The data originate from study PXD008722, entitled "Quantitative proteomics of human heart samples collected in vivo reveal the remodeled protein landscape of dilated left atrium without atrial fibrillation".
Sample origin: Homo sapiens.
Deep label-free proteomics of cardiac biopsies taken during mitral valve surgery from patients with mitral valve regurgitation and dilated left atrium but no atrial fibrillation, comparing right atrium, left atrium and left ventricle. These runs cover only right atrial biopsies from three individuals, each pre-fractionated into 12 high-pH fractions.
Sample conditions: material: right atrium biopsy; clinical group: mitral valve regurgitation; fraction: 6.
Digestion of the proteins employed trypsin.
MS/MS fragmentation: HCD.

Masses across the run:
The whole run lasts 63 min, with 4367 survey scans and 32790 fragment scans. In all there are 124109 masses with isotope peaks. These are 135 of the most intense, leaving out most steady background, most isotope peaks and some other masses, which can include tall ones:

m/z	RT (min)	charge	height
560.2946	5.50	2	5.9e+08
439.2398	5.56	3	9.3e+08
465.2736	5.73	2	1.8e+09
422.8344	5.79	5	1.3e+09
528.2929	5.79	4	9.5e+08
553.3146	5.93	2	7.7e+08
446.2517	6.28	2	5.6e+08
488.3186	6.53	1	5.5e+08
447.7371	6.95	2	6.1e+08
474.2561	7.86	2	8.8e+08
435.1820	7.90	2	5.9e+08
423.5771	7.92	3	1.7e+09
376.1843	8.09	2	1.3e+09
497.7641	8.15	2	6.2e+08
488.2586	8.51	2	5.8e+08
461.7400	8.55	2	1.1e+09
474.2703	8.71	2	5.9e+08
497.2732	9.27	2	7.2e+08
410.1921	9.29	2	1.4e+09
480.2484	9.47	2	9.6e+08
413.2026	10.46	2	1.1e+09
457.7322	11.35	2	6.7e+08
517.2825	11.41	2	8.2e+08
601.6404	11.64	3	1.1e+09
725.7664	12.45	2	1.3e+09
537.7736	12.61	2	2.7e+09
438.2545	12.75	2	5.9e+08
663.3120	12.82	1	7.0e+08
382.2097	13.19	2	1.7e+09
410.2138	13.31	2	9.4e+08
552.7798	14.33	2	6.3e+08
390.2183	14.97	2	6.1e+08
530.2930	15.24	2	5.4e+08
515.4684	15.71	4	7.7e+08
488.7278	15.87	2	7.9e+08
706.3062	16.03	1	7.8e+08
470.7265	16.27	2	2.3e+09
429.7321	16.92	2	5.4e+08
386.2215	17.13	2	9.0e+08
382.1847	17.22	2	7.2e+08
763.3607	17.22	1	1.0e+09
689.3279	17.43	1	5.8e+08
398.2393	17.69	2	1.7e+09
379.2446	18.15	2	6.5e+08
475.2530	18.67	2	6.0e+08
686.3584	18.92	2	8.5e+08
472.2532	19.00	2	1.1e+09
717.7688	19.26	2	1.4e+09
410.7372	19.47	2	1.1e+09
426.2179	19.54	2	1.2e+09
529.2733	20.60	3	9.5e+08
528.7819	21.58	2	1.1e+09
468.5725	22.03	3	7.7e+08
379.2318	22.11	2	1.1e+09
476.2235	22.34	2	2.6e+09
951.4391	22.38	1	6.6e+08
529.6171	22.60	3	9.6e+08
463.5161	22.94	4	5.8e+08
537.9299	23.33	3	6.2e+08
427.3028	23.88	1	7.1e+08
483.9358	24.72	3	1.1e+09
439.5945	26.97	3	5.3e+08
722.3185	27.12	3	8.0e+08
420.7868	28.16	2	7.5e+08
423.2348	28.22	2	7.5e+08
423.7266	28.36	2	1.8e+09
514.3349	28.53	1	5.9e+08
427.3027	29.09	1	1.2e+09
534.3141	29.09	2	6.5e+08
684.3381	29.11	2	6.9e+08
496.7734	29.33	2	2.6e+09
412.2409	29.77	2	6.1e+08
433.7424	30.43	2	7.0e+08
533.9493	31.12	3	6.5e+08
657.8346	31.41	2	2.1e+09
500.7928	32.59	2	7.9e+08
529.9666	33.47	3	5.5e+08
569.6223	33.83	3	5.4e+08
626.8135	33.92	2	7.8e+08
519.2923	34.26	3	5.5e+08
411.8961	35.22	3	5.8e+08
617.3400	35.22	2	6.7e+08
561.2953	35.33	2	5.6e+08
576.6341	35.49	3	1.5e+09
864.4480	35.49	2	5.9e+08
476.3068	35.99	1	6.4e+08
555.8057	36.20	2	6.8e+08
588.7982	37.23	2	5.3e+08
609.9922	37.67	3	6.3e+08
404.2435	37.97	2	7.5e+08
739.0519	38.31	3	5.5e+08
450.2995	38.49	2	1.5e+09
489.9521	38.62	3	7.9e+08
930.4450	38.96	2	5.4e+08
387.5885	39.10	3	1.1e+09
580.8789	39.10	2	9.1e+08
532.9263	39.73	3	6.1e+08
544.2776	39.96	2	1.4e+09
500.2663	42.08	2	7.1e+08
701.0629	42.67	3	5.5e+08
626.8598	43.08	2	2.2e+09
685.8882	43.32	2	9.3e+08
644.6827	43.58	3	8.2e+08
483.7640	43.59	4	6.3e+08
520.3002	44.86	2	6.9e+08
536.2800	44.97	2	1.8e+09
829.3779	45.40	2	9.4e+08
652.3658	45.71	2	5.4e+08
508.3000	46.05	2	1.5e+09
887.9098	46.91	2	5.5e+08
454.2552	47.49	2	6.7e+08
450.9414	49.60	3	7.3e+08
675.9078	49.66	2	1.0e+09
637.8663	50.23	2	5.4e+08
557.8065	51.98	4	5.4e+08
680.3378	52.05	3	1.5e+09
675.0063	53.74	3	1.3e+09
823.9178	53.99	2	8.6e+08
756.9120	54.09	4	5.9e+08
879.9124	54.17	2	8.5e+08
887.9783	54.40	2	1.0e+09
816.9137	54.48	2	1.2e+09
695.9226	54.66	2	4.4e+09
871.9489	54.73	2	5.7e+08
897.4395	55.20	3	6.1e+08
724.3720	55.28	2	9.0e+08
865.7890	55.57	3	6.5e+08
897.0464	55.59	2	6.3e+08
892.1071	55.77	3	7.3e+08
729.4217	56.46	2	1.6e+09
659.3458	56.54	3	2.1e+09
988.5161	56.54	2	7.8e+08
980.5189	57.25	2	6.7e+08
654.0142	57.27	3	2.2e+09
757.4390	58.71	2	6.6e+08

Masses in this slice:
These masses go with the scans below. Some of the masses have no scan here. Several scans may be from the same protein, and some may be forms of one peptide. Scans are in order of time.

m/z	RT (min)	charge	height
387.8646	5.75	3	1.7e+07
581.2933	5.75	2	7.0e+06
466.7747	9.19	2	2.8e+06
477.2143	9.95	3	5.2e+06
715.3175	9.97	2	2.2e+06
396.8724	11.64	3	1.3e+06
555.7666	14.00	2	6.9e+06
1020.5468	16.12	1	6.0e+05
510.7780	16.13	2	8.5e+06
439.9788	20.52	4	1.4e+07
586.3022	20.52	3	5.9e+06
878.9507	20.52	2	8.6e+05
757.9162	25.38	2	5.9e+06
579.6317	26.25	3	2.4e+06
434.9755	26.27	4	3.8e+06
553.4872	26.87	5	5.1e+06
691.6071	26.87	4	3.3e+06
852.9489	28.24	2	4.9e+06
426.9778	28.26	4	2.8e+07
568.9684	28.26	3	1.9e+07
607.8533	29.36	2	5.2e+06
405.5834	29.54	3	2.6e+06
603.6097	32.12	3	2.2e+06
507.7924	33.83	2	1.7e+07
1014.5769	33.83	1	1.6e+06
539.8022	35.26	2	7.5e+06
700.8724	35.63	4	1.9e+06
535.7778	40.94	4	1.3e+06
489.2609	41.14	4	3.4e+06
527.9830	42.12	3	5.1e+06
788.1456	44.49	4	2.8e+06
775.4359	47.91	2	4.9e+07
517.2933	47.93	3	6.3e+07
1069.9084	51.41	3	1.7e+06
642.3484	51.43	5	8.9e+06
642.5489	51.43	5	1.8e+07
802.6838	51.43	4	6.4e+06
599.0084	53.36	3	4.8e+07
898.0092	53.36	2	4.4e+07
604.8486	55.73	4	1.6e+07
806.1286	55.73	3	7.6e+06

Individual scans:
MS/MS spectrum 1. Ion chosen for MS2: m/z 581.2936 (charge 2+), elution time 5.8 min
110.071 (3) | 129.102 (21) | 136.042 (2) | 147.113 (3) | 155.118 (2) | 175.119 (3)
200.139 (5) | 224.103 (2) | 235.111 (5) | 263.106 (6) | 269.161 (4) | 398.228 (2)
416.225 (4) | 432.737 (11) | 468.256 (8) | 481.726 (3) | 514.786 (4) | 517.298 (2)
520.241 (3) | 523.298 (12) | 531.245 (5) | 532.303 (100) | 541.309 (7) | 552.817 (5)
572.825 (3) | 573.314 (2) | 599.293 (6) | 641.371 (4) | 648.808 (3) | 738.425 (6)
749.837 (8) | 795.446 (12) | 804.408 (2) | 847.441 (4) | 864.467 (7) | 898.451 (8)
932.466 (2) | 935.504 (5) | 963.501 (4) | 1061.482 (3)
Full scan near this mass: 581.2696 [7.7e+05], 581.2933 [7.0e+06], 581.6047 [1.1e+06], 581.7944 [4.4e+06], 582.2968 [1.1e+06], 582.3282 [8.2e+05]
Peaks accounted for: y1+ +R 175.119; y4+ +GPS 416.225; y6+ +PK 641.371; y7+ +P 738.425; y8+ +G 795.446; y8++ 398.228; y9++ +S(ph) 481.726; b2+ +KA 200.139; y9-H3PO4+ 864.467; y9-H3PO4++ 432.737; y10-H3PO4+ 935.504; y10-H3PO4++ 468.256; b3-H3PO4+ 269.161; p-H3PO4++ 532.303
Interpretation: KAS(ph)GPPKGPSR - high
From: Cysteine-rich protein 2 (CRIP2, P52943)

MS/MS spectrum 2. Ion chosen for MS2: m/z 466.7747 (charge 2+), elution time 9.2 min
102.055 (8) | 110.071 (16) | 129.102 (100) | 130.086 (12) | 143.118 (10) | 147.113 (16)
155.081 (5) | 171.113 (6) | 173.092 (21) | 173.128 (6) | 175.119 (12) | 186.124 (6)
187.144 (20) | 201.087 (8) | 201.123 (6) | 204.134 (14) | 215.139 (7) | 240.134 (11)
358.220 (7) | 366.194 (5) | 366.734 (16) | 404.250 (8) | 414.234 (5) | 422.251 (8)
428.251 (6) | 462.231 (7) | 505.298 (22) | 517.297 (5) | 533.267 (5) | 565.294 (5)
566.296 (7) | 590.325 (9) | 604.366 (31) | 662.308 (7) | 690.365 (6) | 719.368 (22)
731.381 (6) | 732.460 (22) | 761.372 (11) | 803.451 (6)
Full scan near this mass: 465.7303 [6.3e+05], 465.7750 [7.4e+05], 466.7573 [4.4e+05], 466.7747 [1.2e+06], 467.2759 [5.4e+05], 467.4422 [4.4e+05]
Peaks accounted for: y1+ +K 147.113; y2+ +G 204.134; y4+ +SL 404.250; y5+ +T 505.298; y6+ +V 604.366; y7+ +K 732.460; y7++ 366.734; b2+ +AE 201.087; b4+ +KV 428.251; y1-H2O+ 129.102; y1-NH3+ 130.086; y2-H2O+ 186.124; y7-NH3++ 358.220; y8-H2O++ 422.251; a2+ 173.092; imm E 102.055
Interpretation: AEKVTSLGK - high
From: Cysteine-rich protein 2 (CRIP2, P52943)

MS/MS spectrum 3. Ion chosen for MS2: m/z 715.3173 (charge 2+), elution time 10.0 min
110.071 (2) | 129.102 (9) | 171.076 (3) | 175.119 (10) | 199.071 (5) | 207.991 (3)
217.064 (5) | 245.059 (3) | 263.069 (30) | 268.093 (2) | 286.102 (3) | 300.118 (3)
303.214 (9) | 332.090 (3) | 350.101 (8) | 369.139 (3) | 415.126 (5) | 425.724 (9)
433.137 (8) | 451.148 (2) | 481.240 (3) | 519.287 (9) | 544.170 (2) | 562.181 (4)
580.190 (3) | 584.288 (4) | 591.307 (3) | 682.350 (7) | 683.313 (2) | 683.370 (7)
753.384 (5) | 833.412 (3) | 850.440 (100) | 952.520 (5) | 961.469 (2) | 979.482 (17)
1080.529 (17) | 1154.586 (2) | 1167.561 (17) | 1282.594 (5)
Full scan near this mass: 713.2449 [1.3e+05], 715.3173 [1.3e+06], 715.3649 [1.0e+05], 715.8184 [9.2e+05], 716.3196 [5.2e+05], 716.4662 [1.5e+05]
Peaks accounted for: y1+ +R 175.119; y2+ +K 303.214; y4+ +SE 519.287; y5+ +Y 682.350; y6+ +A 753.384; y7+ +P 850.440; y7++ 425.724; y8+ +E 979.482; y9+ +T 1080.529; y10+ +S 1167.561; y10++ 584.288; y11+ +D 1282.594; b2+ +M(ox)D 263.069; b3+ +S 350.101; b4+ +T 451.148; b5+ +E 580.190; y7-NH3+ 833.412; y8-H2O+ 961.469; y8-H2O++ 481.240; b2-CH4SO+ 199.071; b2-H2O+ 245.059; b3-CH4SO+ 286.102; b3-H2O+ 332.090; b4-H2O+ 433.137; b5-H2O+ 562.181; p-CH4SO++ 683.313
Interpretation: M(ox)DSTEPAYSEKR - high
From: Elongation factor 1-alpha 2 (EEF1A2, Q05639)

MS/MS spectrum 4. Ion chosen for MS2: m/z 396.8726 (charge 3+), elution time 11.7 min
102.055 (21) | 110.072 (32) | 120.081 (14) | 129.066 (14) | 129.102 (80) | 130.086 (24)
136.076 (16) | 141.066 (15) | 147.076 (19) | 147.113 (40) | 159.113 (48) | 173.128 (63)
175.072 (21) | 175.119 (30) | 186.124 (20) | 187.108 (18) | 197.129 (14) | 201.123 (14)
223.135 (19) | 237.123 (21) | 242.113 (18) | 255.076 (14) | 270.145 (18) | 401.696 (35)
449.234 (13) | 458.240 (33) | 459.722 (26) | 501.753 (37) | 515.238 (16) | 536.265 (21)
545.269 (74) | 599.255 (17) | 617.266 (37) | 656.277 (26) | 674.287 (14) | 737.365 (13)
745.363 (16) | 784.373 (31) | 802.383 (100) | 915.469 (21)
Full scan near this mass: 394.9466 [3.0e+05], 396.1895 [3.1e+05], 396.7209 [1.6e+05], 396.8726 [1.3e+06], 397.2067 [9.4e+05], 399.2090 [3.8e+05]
Peaks accounted for: y1+ +K 147.113; y4+ +DW(diox)H 617.266; y5+ +K 745.363; y6+ +G 802.383; y6++ 401.696; y7+ +L 915.469; y7++ 458.240; y8++ +S 501.753; y9++ +S 545.269; b2+ +VS 187.108; y1-H2O+ 129.102; y1-NH3+ 130.086; y4-H2O+ 599.255; y6-H2O+ 784.373; y7-H2O++ 449.234; y9-H2O++ 536.265; a2+ 159.113; internal-SS-CO 147.076; internal-SL-CO 173.128; internal-SS 175.072; internal-GK 186.124; internal-SL 201.123; imm H 110.072
Interpretation: VSSLGKDW(diox)HK - fairly high
From: Cysteine-rich protein 2 (CRIP2, P52943)

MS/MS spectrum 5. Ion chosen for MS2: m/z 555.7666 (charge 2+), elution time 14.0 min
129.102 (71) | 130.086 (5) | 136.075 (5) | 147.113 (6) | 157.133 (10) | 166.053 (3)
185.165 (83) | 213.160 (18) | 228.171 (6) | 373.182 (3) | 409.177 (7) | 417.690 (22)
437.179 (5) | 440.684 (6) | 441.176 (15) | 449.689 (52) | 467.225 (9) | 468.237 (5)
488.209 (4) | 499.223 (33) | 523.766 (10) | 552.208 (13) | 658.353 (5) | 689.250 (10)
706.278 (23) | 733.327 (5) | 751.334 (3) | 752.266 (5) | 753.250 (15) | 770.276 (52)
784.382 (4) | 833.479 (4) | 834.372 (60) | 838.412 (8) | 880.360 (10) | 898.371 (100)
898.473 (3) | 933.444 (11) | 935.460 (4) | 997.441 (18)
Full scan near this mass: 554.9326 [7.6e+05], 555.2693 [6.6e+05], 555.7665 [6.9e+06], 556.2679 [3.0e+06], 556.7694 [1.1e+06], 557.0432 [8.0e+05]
Peaks accounted for: y1+ +M(ox) 166.053; y3+ +RD 437.179; y4+ +D 552.208; y5+ +W(diox) 770.276; y6+ +K 898.371; y6++ 449.689; y7+ +V 997.441; y7++ 499.223; b2+ +IV 213.160; y3-CH4SO+ 373.182; y4-CH4SO+ 488.209; y5-CH4SO+ 706.278; y5-H2O+ 752.266; y5-NH3+ 753.250; y6-CH4SO+ 834.372; y6-H2O+ 880.360; y6-CH4SO++ 417.690; y6-H2O++ 440.684; y6-NH3++ 441.176; y7-CH4SO+ 933.444; y7-CH4SO++ 467.225; a2+ 185.165; p-CH4SO++ 523.766; internal-VK 228.171
Interpretation: IVKW(diox)DRDM(ox) - fairly high
From: Beta-2-microglobulin (B2M, P61769)

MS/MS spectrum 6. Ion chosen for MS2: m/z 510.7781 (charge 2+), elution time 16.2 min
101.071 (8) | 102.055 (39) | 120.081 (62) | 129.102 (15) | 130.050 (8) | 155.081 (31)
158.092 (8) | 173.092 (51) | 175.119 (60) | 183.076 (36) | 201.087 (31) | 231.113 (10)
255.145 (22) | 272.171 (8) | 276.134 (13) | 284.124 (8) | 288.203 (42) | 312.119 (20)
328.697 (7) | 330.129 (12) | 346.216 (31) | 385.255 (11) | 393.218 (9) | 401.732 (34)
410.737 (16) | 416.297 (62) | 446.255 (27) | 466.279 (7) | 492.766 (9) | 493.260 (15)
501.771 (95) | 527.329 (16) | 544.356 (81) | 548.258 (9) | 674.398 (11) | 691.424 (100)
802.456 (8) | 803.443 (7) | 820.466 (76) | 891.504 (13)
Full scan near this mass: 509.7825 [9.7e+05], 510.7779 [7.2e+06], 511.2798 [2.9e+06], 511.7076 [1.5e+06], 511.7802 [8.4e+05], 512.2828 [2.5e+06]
Peaks accounted for: y1+ +R 175.119; y2+ +L 288.203; y3+ +K 416.297; y4+ +Q 544.356; y5+ +F 691.424; y5++ 346.216; y6+ +E 820.466; y6++ 410.737; y7+ +A 891.504; y7++ 446.255; b2+ +EA 201.087; b3+ +E 330.129; y1-NH3+ 158.092; y4-NH3+ 527.329; y5-NH3+ 674.398; y6-H2O+ 802.456; y6-NH3+ 803.443; y6-H2O++ 401.732; b2-H2O+ 183.076; b3-H2O+ 312.119; a1+ 102.055; a2+ 173.092; p-H2O++ 501.771; internal-FQ 276.134; imm Q 101.071; imm F 120.081
Interpretation: EAEFQKLR - high
From: Myosin-8 (MYH8, P13535)

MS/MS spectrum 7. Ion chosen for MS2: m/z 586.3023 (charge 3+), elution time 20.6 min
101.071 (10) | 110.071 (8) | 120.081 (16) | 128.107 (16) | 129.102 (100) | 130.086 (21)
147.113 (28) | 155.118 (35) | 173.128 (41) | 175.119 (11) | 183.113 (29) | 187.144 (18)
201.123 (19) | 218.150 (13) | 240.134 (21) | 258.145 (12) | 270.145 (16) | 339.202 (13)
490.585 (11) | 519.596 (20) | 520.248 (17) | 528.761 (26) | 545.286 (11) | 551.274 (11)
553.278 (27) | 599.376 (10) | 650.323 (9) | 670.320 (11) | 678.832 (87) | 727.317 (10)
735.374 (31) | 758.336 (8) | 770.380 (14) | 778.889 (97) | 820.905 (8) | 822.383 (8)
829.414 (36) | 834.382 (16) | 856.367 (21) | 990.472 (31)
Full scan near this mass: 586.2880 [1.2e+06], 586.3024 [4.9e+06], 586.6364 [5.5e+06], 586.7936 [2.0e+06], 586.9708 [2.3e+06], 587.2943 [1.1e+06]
Peaks accounted for: y1+ +R 175.119; y4+ +PC(cam)L 545.286; y9++ 650.323; y10++ +G 678.832; y11++ +L 735.374; y11+++ 490.585; y12++ +S 778.889; y12+++ 519.596; y13++ +T 829.414; y13+++ 553.278; b2+ +VT 201.123; b9++ 528.761; y10-NH3++ 670.320; y12-NH3++ 770.380; y13-NH3++ 820.905; b2-H2O+ 183.113; b3-H2O+ 270.145; b9-NH3++ 520.248; a2+ 173.128; internal-SLG-H2O 240.134; internal-SLG 258.145; imm H 110.071
Interpretation: VTSLGKDW(diox)HRPC(cam)LR - fairly high
From: Cysteine-rich protein 2 (CRIP2, P52943)

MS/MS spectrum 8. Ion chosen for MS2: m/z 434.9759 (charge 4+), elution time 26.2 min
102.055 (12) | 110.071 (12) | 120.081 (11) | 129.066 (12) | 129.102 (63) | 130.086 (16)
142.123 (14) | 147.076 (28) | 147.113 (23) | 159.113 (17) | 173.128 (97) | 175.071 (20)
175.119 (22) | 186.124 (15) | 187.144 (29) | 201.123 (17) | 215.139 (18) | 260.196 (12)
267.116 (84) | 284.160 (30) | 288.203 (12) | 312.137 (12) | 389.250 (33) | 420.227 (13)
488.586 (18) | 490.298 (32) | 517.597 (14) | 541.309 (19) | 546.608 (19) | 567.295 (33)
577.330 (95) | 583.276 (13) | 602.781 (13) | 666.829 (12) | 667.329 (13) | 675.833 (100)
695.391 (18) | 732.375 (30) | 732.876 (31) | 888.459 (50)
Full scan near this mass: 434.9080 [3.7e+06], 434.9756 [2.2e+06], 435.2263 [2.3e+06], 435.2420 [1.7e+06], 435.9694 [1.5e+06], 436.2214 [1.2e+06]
Relative to scan 4, this peptide measures about 548.28 Da heavier. Shared peaks include scan 4's y1+. Moved by the same mass, divided by the ion's charge: scan 4's y6++ to 675.833 (y10++ here), y7++ to 732.375 (y11++ here).
Peaks accounted for: y1+ +K 147.113; y2+ +L 260.196; y3+ +C(cam) 420.227; y4+ +F 567.295; y5+ +K 695.391; y8++ +DW(diox)H 583.276; y10++ +GK 675.833; y11++ +L 732.375; y11+++ 488.586; y12+++ +S 517.597; y13+++ +S 546.608; y1-H2O+ 129.102; y1-NH3+ 130.086; y10-H2O++ 666.829; a2+ 159.113; imm H 110.071; imm F 120.081; y10-H2O++ 13C 667.329; y11++ 13C 732.876
Interpretation: VSSLGKDW(diox)HKFC(cam)LK - fairly high
From: Cysteine-rich protein 2 (CRIP2, P52943)

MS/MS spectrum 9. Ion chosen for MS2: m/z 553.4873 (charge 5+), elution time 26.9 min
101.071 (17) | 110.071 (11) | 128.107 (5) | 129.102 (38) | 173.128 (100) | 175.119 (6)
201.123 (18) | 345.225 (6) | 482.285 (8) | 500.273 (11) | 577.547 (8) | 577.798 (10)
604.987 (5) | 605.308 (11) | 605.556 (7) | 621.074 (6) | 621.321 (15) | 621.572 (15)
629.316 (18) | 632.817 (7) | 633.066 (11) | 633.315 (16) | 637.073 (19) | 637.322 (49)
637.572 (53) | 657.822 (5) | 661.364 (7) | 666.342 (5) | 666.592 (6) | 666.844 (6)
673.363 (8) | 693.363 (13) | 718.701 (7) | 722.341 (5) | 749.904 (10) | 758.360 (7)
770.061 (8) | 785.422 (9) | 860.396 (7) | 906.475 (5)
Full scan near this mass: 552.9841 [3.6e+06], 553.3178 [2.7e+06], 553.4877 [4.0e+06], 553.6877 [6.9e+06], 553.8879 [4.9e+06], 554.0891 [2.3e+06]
Peaks accounted for: y1+ +R 175.119; y3+ +GL 345.225; y4+ +H 482.285; y5+ +M(ox) 629.316; y6+ +E 758.360; y8++ +IK 500.273; y11++ +KEE 693.363; y12++ +L 749.904; y13++ +A 785.422; y15++ +NQ 906.475; b2+ +TV 201.123; y11-CH4SO++ 661.364; a2+ 173.128; imm Q 101.071; imm H 110.071
Interpretation: TVQQHQMVNQALKEEIKEM(ox)HGLR - high
From: BolA-like protein 3 (BOLA3, Q53S33)

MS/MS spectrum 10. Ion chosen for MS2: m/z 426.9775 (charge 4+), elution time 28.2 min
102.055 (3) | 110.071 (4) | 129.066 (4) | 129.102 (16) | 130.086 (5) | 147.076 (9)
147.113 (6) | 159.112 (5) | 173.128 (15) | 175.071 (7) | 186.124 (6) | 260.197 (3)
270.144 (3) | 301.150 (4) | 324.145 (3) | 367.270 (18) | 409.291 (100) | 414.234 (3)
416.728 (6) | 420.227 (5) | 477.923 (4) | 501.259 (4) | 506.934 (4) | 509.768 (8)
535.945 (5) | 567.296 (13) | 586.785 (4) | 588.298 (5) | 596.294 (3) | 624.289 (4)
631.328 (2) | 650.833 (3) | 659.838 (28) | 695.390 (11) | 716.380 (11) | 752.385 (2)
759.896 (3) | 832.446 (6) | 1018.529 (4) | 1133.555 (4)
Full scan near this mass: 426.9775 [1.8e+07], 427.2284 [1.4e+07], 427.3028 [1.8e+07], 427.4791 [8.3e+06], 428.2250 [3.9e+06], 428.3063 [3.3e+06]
Relative to scan 8, this peptide measures about 31.99 Da lighter. Recurring here: that scan's y1+, y2+, y3+, y4+ and y5+. Moved by the same mass, divided by the ion's charge: that scan's y10++ to 659.838, y11++ to 716.380, y11+++ to 477.923, y12+++ to 506.934, y13+++ to 535.945.
Peaks accounted for: y1+ +K 147.113; y2+ +L 260.197; y3+ +C(cam) 420.227; y4+ +F 567.296; y5+ +K 695.390; y6+ +H 832.446; y6++ 416.728; y7+ +W 1018.529; y7++ 509.768; y8+ +D 1133.555; y9++ +K 631.328; y10++ +G 659.838; y11++ +L 716.380; y11+++ 477.923; y12++ +S 759.896; y12+++ 506.934; y13+++ +S 535.945; y1-H2O+ 129.102; y1-NH3+ 130.086; y7-NH3++ 501.259; y10-H2O++ 650.833; a2+ 159.112; internal-SS-CO 147.076; internal-SS 175.071; internal-GK 186.124; internal-GKD 301.150; internal-WH 324.145; internal-LGKD 414.234; imm H 110.071
Interpretation: VSSLGKDWHKFC(cam)LK - high
From: Cysteine-rich protein 2 (CRIP2, P52943)

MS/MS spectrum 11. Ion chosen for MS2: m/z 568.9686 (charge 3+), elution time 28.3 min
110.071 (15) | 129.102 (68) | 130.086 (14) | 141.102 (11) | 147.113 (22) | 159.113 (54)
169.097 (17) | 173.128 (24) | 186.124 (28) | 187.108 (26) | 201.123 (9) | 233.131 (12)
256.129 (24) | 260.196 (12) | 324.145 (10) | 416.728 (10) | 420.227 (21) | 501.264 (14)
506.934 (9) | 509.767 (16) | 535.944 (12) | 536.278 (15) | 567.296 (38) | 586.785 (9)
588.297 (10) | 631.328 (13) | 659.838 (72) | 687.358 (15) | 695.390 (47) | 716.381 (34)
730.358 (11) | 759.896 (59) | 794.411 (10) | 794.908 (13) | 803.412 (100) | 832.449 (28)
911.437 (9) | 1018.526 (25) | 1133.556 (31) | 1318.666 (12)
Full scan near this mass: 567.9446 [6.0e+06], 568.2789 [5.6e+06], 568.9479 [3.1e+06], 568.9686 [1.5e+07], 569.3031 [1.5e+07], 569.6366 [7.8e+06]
Same neutral mass as scan 10, in a different charge state and at about the same time. Shared peaks include scan 10's y7++, y8+, y9++, y10++, y11++, y12++, y12+++ and y13+++.
Peaks accounted for: y1+ +K 147.113; y2+ +L 260.196; y3+ +C(cam) 420.227; y4+ +F 567.296; y5+ +K 695.390; y6+ +H 832.449; y6++ 416.728; y7+ +W 1018.526; y7++ 509.767; y8+ +D 1133.556; y9++ +K 631.328; y10+ +G 1318.666; y10++ 659.838; y11++ +L 716.381; y12++ +S 759.896; y12+++ 506.934; y13++ +S 803.412; y13+++ 535.944; b2+ +VS 187.108; y1-H2O+ 129.102; y1-NH3+ 130.086; y13-H2O++ 794.411; b2-H2O+ 169.097; b3-H2O+ 256.129; a2+ 159.113; internal-SL-CO 173.128; internal-GK 186.124; internal-SL 201.123; internal-WH 324.145; imm H 110.071; y13+++ 13C 536.278; y13-H2O++ 13C 794.908
Interpretation: VSSLGKDWHKFC(cam)LK - high
From: Cysteine-rich protein 2 (CRIP2, P52943)

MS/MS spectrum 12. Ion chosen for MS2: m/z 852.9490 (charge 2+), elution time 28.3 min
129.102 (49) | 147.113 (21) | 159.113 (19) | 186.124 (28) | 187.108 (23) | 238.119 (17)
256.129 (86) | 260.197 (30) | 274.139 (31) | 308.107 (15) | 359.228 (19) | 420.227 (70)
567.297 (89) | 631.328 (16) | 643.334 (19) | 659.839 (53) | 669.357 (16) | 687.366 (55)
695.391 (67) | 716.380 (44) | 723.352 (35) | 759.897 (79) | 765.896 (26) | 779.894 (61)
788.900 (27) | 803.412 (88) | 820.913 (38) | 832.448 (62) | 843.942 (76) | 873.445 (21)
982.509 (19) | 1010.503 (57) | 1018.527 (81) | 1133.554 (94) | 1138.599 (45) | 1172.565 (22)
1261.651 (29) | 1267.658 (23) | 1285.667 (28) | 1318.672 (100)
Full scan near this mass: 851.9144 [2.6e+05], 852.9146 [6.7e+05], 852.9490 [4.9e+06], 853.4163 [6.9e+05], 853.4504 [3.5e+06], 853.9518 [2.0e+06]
Same neutral mass as scan 11, in a different charge state and at about the same time. The peaks in common include that scan's y7+, y8+, y9++, y10+, y10++, y11++, y12++ and y13++.
Peaks accounted for: y1+ +K 147.113; y2+ +L 260.197; y3+ +C(cam) 420.227; y4+ +F 567.297; y5+ +K 695.391; y6+ +H 832.448; y7+ +W 1018.527; y8+ +D 1133.554; y9+ +K 1261.651; y9++ 631.328; y10+ +G 1318.672; y10++ 659.839; y11++ +L 716.380; y12++ +S 759.897; y13++ +S 803.412; b2+ +VS 187.108; b3+ +S 274.139; b7+ 687.366; b8+ +W 873.445; b9+ +H 1010.503; b10+ +K 1138.599; b11+ +F 1285.667; b11++ 643.334; b12++ +C(cam) 723.352; b13++ +L 779.894; y1-H2O+ 129.102; b3-H2O+ 256.129; b7-H2O+ 669.357; b11-H2O+ 1267.658; a2+ 159.113; a9+ 982.509; p-H2O++ 843.942; internal-GK 186.124; internal-FC(cam) 308.107
Interpretation: VSSLGKDWHKFC(cam)LK - high
From: Cysteine-rich protein 2 (CRIP2, P52943)

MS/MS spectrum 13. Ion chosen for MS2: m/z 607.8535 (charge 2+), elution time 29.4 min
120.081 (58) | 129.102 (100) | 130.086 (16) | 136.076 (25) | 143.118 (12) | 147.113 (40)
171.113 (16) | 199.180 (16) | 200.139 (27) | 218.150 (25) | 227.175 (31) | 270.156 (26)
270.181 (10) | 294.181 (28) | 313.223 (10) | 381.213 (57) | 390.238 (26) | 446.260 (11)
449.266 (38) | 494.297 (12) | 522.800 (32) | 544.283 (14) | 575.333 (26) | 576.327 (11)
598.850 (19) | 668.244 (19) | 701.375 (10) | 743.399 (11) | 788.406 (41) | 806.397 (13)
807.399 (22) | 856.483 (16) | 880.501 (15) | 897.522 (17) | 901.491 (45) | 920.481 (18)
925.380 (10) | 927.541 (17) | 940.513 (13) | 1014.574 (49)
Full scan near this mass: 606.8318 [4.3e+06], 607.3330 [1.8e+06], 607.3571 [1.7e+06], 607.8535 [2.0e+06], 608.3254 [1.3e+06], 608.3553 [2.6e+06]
Peaks accounted for: y6+ 701.375; y7+ +S 788.406; y8+ +L 901.491; y9+ +L 1014.574; b2+ +AK 200.139; b3+ +L 313.223; internal-VLG 270.181
Interpretation: AKLLSC(cam)VLGPR with an M+1 precursor - medium
From: Phosphatidylserine lipase ABHD16A (ABHD16A, O95870), if the peptide is right

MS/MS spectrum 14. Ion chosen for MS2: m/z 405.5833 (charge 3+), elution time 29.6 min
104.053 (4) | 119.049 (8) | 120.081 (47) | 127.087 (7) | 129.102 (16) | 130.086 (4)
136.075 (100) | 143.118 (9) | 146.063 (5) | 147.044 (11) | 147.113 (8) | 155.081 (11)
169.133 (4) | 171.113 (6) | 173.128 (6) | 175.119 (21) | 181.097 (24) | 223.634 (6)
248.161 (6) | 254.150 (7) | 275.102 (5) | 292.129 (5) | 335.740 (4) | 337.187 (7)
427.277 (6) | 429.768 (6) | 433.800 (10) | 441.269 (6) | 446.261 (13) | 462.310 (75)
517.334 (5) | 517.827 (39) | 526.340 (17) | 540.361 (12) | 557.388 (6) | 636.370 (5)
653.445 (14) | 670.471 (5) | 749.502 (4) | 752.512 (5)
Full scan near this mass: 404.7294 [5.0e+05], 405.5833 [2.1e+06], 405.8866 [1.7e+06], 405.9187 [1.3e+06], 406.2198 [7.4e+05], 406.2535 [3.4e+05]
Peaks accounted for: y1+ +R 175.119; y4+ +LIR 557.388; y5+ +L 670.471; y5++ 335.740; y7++ +PV 433.800; y8++ +G 462.310; y9++ +Q 526.340; b2+ +YQ 292.129; y3-NH3+ 427.277; y4-NH3+ 540.361; y5-NH3+ 653.445; y6-NH3+ 752.512; y9-NH3++ 517.827; b2-NH3+ 275.102; internal-GP-CO 127.087; internal-GP 155.081; internal-GPV 254.150; imm Y 136.075
Interpretation: YQGPVLLIRR - high
From: Phosphatidylserine lipase ABHD16A (ABHD16A, O95870)

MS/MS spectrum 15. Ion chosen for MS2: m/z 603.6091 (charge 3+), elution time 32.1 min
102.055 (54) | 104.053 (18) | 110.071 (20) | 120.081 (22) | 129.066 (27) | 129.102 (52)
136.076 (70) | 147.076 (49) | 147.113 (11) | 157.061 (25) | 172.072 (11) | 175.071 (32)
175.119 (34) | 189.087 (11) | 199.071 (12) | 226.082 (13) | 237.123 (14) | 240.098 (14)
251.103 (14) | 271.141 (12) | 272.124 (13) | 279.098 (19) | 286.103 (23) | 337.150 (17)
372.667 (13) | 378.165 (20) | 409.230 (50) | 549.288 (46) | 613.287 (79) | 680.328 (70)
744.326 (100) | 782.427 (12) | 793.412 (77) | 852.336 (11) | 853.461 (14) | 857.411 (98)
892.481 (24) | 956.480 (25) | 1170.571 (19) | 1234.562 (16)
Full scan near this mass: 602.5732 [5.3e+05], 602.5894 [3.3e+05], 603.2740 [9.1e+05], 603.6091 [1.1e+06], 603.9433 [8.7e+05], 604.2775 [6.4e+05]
Peaks accounted for: no ion series assigned
Interpretation: unknown

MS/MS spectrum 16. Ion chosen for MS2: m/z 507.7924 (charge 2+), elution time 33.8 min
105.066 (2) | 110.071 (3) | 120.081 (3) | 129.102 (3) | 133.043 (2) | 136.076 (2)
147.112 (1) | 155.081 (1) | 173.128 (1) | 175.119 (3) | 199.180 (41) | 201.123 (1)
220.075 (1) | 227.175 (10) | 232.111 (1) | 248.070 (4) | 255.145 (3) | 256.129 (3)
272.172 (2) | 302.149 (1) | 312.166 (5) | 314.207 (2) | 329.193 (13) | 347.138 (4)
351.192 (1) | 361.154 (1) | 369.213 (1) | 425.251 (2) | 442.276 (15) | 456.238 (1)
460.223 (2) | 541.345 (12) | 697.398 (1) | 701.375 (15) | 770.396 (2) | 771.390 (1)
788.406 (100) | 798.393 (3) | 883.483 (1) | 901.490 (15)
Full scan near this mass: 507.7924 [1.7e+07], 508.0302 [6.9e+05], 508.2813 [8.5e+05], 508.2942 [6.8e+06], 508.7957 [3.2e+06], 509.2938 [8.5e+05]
Peaks accounted for: y1+ +R 175.119; y2+ +P 272.172; y3+ +G 329.193; y4+ +L 442.276; y5+ +V 541.345; y6+ +C(cam) 701.375; y6++ 351.192; y7+ +S 788.406; y8+ +L 901.490; b2+ +LL 227.175; b3+ +S 314.207; y2-NH3+ 255.145; y3-NH3+ 312.166; y4-NH3+ 425.251; y7-H2O+ 770.396; y8-H2O+ 883.483; a2+ 199.180; internal-GP 155.081; internal-LS-CO 173.128; internal-LS 201.123; internal-SC(cam)-CO 220.075; internal-SC(cam) 248.070; internal-SC(cam)V 347.138; internal-LSC(cam) 361.154; internal-LSC(cam)V 460.223; imm C(cam) 133.043
Interpretation: LLSC(cam)VLGPR - high
From: Phosphatidylserine lipase ABHD16A (ABHD16A, O95870)

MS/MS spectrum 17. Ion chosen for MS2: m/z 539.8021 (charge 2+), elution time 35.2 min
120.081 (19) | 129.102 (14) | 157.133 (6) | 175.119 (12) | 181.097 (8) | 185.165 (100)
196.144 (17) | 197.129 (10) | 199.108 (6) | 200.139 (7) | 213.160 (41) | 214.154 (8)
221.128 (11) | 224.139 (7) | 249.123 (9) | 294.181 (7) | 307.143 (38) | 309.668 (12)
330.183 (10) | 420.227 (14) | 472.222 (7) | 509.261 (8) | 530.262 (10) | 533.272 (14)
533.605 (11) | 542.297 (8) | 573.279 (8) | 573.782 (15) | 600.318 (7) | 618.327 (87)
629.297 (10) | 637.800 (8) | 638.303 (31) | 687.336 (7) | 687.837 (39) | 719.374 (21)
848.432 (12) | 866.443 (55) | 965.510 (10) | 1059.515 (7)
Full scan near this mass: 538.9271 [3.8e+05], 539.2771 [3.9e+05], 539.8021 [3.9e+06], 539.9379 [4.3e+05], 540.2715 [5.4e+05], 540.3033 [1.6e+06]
Peaks accounted for: y2+ +C(cam)K 307.143; y3+ +I 420.227; y5+ +PT 618.327; y5++ 309.668; y6+ +T 719.374; y7+ +F 866.443; y8+ +V 965.510; b2+ +IV 213.160; y1-H2O+ 129.102; y5-H2O+ 600.318; y7-H2O+ 848.432; a2+ 185.165; internal-TP-H2O 181.097; internal-TP 199.108; internal-FT-CO 221.128; internal-FT 249.123; internal-PTIC(cam) 472.222; imm F 120.081
Interpretation: IVFTPTIC(cam)K - high
From: Latent-transforming growth factor beta-binding protein 2 (LTBP2, Q14767)

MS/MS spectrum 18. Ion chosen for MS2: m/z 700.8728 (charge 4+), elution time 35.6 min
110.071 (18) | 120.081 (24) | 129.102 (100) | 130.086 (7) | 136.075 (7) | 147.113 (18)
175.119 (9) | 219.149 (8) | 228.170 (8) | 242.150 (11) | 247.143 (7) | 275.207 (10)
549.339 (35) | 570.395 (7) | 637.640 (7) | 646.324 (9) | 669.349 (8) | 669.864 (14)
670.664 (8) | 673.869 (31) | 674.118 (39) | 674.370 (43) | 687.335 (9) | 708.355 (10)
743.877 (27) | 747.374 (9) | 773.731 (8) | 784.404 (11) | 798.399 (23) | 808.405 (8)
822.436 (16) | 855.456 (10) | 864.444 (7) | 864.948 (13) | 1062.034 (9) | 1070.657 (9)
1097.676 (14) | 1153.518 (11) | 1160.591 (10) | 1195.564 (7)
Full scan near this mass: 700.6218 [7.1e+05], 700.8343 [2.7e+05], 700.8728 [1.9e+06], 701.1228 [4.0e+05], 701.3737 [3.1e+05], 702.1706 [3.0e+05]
Peaks accounted for: no ion series assigned
Interpretation: not identified

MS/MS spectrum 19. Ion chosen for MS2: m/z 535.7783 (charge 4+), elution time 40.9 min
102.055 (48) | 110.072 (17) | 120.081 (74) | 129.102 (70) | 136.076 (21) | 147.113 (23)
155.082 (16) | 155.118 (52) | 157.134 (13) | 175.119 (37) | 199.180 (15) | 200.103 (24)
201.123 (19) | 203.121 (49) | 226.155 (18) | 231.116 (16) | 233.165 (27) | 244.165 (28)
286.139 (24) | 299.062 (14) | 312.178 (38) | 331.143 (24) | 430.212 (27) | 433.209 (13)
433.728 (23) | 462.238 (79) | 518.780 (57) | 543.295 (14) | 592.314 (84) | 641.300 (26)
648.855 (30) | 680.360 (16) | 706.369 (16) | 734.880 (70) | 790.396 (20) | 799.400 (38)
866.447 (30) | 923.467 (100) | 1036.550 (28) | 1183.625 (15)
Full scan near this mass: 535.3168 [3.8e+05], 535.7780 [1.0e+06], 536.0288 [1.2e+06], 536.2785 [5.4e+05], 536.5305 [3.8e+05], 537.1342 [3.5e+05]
Peaks accounted for: y1+ +R 175.119; y2+ +H 312.178; y5+ +AEE 641.300; y7+ +PK 866.447; y7++ 433.728; y8+ +G 923.467; y8++ 462.238; y9+ +I 1036.550; y9++ 518.780; y10+ +F 1183.625; y10++ 592.314; y11++ +I 648.855; y12++ +D 706.369; y13++ +G 734.880; y14++ +E 799.400; b2+ +VM 231.116; b5+ +AGA 430.212; b6+ +L 543.295; y14-H2O++ 790.396; a2+ 203.121; internal-GP 155.082; internal-AGA 200.103; internal-PK 226.155; internal-GDI 286.139; internal-MAGA 331.143; internal-GDIF 433.209; imm E 102.055; imm H 110.072; imm F 120.081
Interpretation: VMAGALEGDIFIGPKAEEHR - medium; VMAGALEGDLFIGPKAEEHR - very low
These differ only by I and L, which have the same mass.
From: Alpha-centractin (ACTR1A, P61163) (or a close relative)

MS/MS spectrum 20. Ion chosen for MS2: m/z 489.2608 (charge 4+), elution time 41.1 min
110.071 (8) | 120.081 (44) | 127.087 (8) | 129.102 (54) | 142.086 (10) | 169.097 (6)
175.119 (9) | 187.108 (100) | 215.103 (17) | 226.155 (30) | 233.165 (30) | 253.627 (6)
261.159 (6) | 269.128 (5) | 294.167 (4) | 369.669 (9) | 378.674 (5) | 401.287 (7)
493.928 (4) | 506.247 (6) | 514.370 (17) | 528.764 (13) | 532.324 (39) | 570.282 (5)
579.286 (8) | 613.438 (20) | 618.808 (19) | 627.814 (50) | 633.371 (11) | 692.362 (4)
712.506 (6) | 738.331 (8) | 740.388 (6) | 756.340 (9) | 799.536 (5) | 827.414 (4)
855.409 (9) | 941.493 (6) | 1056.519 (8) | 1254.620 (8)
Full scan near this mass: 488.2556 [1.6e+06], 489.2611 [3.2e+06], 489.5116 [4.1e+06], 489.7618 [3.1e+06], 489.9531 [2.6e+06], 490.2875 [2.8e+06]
Peaks accounted for: no ion series assigned
Interpretation: none found
Several fragments fit a peptide of similar m/z: RHPDYSVVLLLR, 3+, precursor 489.95. Ions: y1+ 175.119; b2+ 294.167; y3+ 401.287; b4+ 506.247; y4+ 514.370; y5+ 613.438; y6+ 712.506; b6+ 756.340; y7+ 799.536; b7+ 855.409

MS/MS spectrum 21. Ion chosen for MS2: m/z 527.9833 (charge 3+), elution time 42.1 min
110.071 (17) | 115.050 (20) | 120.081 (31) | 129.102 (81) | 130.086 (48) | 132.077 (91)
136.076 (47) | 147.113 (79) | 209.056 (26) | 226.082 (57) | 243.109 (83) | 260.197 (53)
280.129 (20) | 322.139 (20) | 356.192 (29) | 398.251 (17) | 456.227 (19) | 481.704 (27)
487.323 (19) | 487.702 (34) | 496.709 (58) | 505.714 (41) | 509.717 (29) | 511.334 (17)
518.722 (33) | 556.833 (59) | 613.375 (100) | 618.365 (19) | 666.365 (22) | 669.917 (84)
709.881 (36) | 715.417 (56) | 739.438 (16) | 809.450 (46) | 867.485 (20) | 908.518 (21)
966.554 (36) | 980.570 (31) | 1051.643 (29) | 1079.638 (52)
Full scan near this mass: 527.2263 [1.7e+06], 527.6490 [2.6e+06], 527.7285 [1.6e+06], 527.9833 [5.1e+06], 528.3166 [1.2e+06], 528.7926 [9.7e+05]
Peaks accounted for: no ion series assigned
Interpretation: not identified

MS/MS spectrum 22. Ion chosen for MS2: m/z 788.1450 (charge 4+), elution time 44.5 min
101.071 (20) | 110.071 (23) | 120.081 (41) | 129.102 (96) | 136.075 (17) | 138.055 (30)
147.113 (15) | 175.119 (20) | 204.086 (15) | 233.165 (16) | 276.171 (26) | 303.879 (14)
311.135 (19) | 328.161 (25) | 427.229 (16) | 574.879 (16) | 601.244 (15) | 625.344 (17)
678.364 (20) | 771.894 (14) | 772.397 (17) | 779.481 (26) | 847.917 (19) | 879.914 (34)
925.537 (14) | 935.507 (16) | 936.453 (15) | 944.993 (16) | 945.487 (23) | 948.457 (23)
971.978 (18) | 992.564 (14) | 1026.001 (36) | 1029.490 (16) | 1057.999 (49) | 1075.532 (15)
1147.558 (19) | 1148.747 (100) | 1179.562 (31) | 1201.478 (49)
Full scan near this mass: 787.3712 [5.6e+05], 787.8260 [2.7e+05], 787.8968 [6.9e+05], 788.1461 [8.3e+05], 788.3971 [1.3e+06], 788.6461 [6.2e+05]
Peaks accounted for: no ion series assigned
Interpretation: none found

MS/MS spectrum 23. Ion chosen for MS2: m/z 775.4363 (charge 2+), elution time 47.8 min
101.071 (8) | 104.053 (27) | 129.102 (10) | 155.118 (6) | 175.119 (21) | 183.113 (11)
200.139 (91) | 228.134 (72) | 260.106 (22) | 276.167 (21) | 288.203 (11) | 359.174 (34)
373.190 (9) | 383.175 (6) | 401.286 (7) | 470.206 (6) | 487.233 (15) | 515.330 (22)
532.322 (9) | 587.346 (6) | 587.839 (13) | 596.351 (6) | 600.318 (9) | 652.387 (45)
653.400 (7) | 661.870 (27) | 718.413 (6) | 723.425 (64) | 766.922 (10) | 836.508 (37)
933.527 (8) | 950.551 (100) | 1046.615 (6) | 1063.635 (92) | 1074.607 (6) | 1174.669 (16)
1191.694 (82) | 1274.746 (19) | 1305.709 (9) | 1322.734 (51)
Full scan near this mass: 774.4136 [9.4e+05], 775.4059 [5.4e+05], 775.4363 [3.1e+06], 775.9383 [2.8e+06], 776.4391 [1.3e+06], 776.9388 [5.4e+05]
Peaks accounted for: y1+ +R 175.119; y2+ +L 288.203; y3+ +I 401.286; y4+ +N 515.330; y5+ +H 652.387; y6+ +A 723.425; y7+ +L 836.508; y8+ +N 950.551; y9+ +L 1063.635; y9++ 532.322; y10+ +Q 1191.694; y10++ 596.351; y11+ +M 1322.734; y11++ 661.870; y12++ +L 718.413; b2+ +NL 228.134; b3+ +M 359.174; b4+ +Q 487.233; b5+ +L 600.318; y8-NH3+ 933.527; y9-NH3+ 1046.615; y10-NH3+ 1174.669; y10-NH3++ 587.839; y11-NH3+ 1305.709; b4-NH3+ 470.206; a2+ 200.139; p-NH3++ 766.922; internal-MQ 260.106; internal-LMQ 373.190; imm Q 101.071; imm M 104.053
Interpretation: NLMQLNLAHNILR - high
From: Prolargin (PRELP, P51888)

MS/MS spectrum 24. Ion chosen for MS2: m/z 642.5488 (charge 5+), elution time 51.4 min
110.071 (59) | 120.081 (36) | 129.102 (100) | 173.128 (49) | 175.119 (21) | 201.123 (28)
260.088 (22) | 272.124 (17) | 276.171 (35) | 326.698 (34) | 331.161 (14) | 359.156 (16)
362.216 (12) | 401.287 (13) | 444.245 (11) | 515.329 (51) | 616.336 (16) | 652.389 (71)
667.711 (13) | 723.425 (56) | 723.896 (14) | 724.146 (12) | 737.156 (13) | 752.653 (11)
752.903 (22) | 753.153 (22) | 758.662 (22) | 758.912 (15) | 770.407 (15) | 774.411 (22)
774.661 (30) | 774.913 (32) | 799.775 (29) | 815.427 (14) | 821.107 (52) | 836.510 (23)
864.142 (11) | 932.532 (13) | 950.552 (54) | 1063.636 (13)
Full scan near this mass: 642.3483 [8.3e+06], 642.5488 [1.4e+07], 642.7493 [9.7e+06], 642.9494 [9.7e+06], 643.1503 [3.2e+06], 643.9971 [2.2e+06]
Peaks accounted for: y1+ +R 175.119; y3+ +IL 401.287; y4+ +N 515.329; y5+ +H 652.389; y5++ 326.698; y6+ +A 723.425; y6++ 362.216; y7+ +L 836.510; y8+ +N 950.552; y9+ +L 1063.636; y16++ 932.532; y17+++ +H 667.711; y21+++ 821.107; b2+ +LS 201.123; y13-NH3++ 774.913; a2+ 173.128; internal-SDG 260.088; internal-DGV 272.124; internal-FK 276.171; internal-SDGV 359.156; imm H 110.071; imm F 120.081
Interpretation: LSDGVFKPDTFHGLKNLM(ox)QLNLAHNILR with an M+1 precursor - fairly high
From: Prolargin (PRELP, P51888)

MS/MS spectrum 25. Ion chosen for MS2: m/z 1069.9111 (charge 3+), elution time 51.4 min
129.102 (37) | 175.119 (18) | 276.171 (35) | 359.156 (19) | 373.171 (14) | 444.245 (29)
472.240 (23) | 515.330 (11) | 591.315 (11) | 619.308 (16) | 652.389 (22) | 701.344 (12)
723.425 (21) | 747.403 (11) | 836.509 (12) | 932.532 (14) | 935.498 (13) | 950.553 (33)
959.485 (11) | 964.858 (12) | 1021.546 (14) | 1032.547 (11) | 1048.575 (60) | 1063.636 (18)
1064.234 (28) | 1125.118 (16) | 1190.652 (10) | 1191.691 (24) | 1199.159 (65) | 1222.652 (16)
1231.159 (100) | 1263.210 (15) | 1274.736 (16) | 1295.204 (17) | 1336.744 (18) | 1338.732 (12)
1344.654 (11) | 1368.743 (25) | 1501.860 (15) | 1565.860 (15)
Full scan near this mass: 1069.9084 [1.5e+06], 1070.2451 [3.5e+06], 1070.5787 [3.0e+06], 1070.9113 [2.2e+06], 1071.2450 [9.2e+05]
Compared with scan 23, the neutral mass is about 1657.85 Da heavier. Shared peaks include that scan's y1+, y4+, y5+, y6+, y7+, y8+, y9+ and y10+.
Peaks accounted for: y1+ +R 175.119; y4+ +NIL 515.330; y5+ +H 652.389; y6+ +A 723.425; y7+ +L 836.509; y8+ +N 950.553; y9+ +L 1063.636; y10+ +Q 1191.691; y11+ +M(ox) 1338.732; y13+ +NL 1565.860; y16++ +GLK 932.532; y19++ +TFH 1125.118; y21++ +PD 1231.159; y22++ +K 1295.204; y23++ +F 1368.743; y25+++ +GV 964.858; b4+ 373.171; b5+ +V 472.240; b6+ +F 619.308; b7+ +K 747.403; b9+ +PD 959.485; b12+ +TFH 1344.654; b13++ +G 701.344; b17++ 935.498; y11-CH4SO+ 1274.736; y13-CH4SO+ 1501.860; y21-CH4SO++ 1199.159; y21-NH3++ 1222.652; y22-CH4SO++ 1263.210; y23-CH4SO++ 1336.744; a5+ 444.245; a6+ 591.315; p-CH4SO+++ 1048.575; p-NH3+++ 1064.234; internal-FK 276.171; internal-SDGV 359.156
Interpretation: LSDGVFKPDTFHGLKNLM(ox)QLNLAHNILR - high
From: Prolargin (PRELP, P51888)

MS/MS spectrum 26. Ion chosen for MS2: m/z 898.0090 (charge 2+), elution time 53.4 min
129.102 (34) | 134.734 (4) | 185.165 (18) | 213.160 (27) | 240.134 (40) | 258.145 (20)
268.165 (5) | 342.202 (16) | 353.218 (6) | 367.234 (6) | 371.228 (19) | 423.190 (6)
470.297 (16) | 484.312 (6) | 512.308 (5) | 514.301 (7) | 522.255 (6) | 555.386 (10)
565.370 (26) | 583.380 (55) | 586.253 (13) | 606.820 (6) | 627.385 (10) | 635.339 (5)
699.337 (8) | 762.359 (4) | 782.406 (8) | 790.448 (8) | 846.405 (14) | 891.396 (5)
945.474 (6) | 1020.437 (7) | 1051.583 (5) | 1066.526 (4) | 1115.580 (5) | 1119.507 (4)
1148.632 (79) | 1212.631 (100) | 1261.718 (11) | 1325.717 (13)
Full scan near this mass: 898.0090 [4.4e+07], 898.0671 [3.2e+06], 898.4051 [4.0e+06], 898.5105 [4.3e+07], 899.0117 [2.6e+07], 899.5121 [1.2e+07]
Peaks accounted for: y3+ +M(ox)EK 423.190; y4+ +Y 586.253; y5+ +L 699.337; y6+ +F 846.405; y7+ +V 945.474; y9+ +GL 1115.580; y10+ +P 1212.631; y10++ 606.820; y11+ +L 1325.717; b2+ +VL 213.160; b3+ +E 342.202; b4+ +K 470.297; b5+ +L 583.380; y1-H2O+ 129.102; y2-H2O+ 258.145; y4-CH4SO+ 522.255; y5-CH4SO+ 635.339; y6-CH4SO+ 782.406; y9-CH4SO+ 1051.583; y10-CH4SO+ 1148.632; y11-CH4SO+ 1261.718; b5-H2O+ 565.370; a2+ 185.165; a5+ 555.386; internal-LPG 268.165; internal-LEK-H2O 353.218; internal-PGLV 367.234; internal-LEK 371.228; internal-LEKL 484.312; internal-PGLVF 514.301; internal-PGLVFL 627.385
Interpretation: VLEKLPGLVFLYM(ox)EK - high
From: Prolargin (PRELP, P51888)

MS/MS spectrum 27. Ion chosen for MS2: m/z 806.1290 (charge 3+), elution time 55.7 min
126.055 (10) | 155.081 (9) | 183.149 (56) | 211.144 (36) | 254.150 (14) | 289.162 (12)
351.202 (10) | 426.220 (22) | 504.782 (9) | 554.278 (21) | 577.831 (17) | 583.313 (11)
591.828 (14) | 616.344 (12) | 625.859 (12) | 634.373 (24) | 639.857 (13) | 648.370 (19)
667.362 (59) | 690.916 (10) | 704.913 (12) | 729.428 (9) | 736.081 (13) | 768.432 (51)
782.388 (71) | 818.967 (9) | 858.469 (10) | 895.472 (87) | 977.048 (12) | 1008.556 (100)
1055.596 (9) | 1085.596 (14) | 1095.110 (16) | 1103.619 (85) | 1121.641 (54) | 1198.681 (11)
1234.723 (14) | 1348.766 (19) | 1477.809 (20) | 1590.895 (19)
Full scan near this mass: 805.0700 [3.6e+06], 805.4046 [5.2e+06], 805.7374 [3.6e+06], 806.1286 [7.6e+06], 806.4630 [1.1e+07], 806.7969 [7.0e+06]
Peaks accounted for: y2+ +NR 289.162; y3+ +H 426.220; y4+ +Q 554.278; y5+ +L 667.362; y6+ +D 782.388; y7+ +L 895.472; y8+ +L 1008.556; y8++ 504.782; y9+ +L 1121.641; y10+ +L 1234.723; y11+ +N 1348.766; y12+ +E 1477.809; y13+ +L 1590.895; y16++ +FSK 977.048; y19++ +PGV 1103.619; y19+++ 736.081; y20+++ +P 768.432; b2+ +IP 211.144; b11++ 591.828; b12++ +L 648.370; b13++ +L 704.913; y19-NH3++ 1095.110; b11-NH3++ 583.313; b12-NH3++ 639.857; b19-H2O++ 1055.596; a2+ 183.149; internal-PG 155.081; internal-PGV 254.150; internal-PPGV 351.202; internal-PGVFSK 616.344
Interpretation: IPPGVFSKLENLLLLDLQHNR - high
From: Prolargin (PRELP, P51888)

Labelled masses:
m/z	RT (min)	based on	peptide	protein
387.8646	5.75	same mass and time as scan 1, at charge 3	KAS(ph)GPPKGPSR	CRIP2
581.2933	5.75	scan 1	KAS(ph)GPPKGPSR	CRIP2
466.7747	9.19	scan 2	AEKVTSLGK	CRIP2
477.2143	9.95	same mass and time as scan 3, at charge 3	M(ox)DSTEPAYSEKR	EEF1A2
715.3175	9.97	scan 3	M(ox)DSTEPAYSEKR	EEF1A2
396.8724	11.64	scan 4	VSSLGKDW(diox)HK	CRIP2
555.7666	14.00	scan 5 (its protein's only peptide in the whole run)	IVKW(diox)DRDM(ox)	B2M (rests on one peptide)
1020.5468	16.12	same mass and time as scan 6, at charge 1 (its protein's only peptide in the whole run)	EAEFQKLR	MYH8 (rests on one peptide)
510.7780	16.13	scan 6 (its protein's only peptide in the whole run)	EAEFQKLR	MYH8 (rests on one peptide)
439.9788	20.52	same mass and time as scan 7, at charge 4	VTSLGKDW(diox)HRPC(cam)LR	CRIP2
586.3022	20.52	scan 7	VTSLGKDW(diox)HRPC(cam)LR	CRIP2
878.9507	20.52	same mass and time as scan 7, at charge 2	VTSLGKDW(diox)HRPC(cam)LR	CRIP2
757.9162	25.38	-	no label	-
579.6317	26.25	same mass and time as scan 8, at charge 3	VSSLGKDW(diox)HKFC(cam)LK	CRIP2
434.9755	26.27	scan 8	VSSLGKDW(diox)HKFC(cam)LK	CRIP2
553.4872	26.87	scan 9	TVQQHQMVNQALKEEIKEM(ox)HGLR	BOLA3
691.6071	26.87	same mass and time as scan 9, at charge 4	TVQQHQMVNQALKEEIKEM(ox)HGLR	BOLA3
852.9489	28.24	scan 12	VSSLGKDWHKFC(cam)LK	CRIP2
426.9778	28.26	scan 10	VSSLGKDWHKFC(cam)LK	CRIP2
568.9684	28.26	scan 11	VSSLGKDWHKFC(cam)LK	CRIP2
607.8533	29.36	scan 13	AKLLSC(cam)VLGPR with an M+1 precursor (uncertain)	ABHD16A, if the peptide is right
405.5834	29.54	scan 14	YQGPVLLIRR	ABHD16A
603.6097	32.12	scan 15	no label	-
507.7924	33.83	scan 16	LLSC(cam)VLGPR	ABHD16A
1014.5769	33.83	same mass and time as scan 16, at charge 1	LLSC(cam)VLGPR	ABHD16A
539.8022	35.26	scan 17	IVFTPTIC(cam)K	LTBP2
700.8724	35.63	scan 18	no label	-
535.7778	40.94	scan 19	VMAGALEGDIFIGPKAEEHR (I or L uncertain)	ACTR1A (or a close relative)
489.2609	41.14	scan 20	no label	-
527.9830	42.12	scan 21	no label	-
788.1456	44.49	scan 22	no label	-
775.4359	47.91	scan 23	NLMQLNLAHNILR	PRELP
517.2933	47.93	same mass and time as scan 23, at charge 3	NLMQLNLAHNILR	PRELP
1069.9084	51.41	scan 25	LSDGVFKPDTFHGLKNLM(ox)QLNLAHNILR	PRELP
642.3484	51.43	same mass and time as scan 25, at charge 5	LSDGVFKPDTFHGLKNLM(ox)QLNLAHNILR	PRELP
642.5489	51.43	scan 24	LSDGVFKPDTFHGLKNLM(ox)QLNLAHNILR with an M+1 precursor	PRELP
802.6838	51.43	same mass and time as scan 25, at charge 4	LSDGVFKPDTFHGLKNLM(ox)QLNLAHNILR	PRELP
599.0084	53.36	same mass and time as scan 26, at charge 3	VLEKLPGLVFLYM(ox)EK	PRELP
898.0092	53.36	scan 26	VLEKLPGLVFLYM(ox)EK	PRELP
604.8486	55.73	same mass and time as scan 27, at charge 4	IPPGVFSKLENLLLLDLQHNR	PRELP
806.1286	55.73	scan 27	IPPGVFSKLENLLLLDLQHNR	PRELP

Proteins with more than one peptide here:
- Scans 1, 2, 4, 7, 8, 10, 11 and 12: 5 peptides of Cysteine-rich protein 2 (CRIP2, P52943). These scans cover residues 18-31, 102-112 and 136-152 of its 208 residues.
- Scans 14 and 16: 2 peptides of Phosphatidylserine lipase ABHD16A (ABHD16A, O95870). These scans cover residues 4-12 and 418-427 of its 558 residues. Scan 13 may belong here too.
- Scans 23, 24, 25, 26 and 27: 4 peptides of Prolargin (PRELP, P51888). These scans cover residues 145-159 and 186-234 of its 382 residues.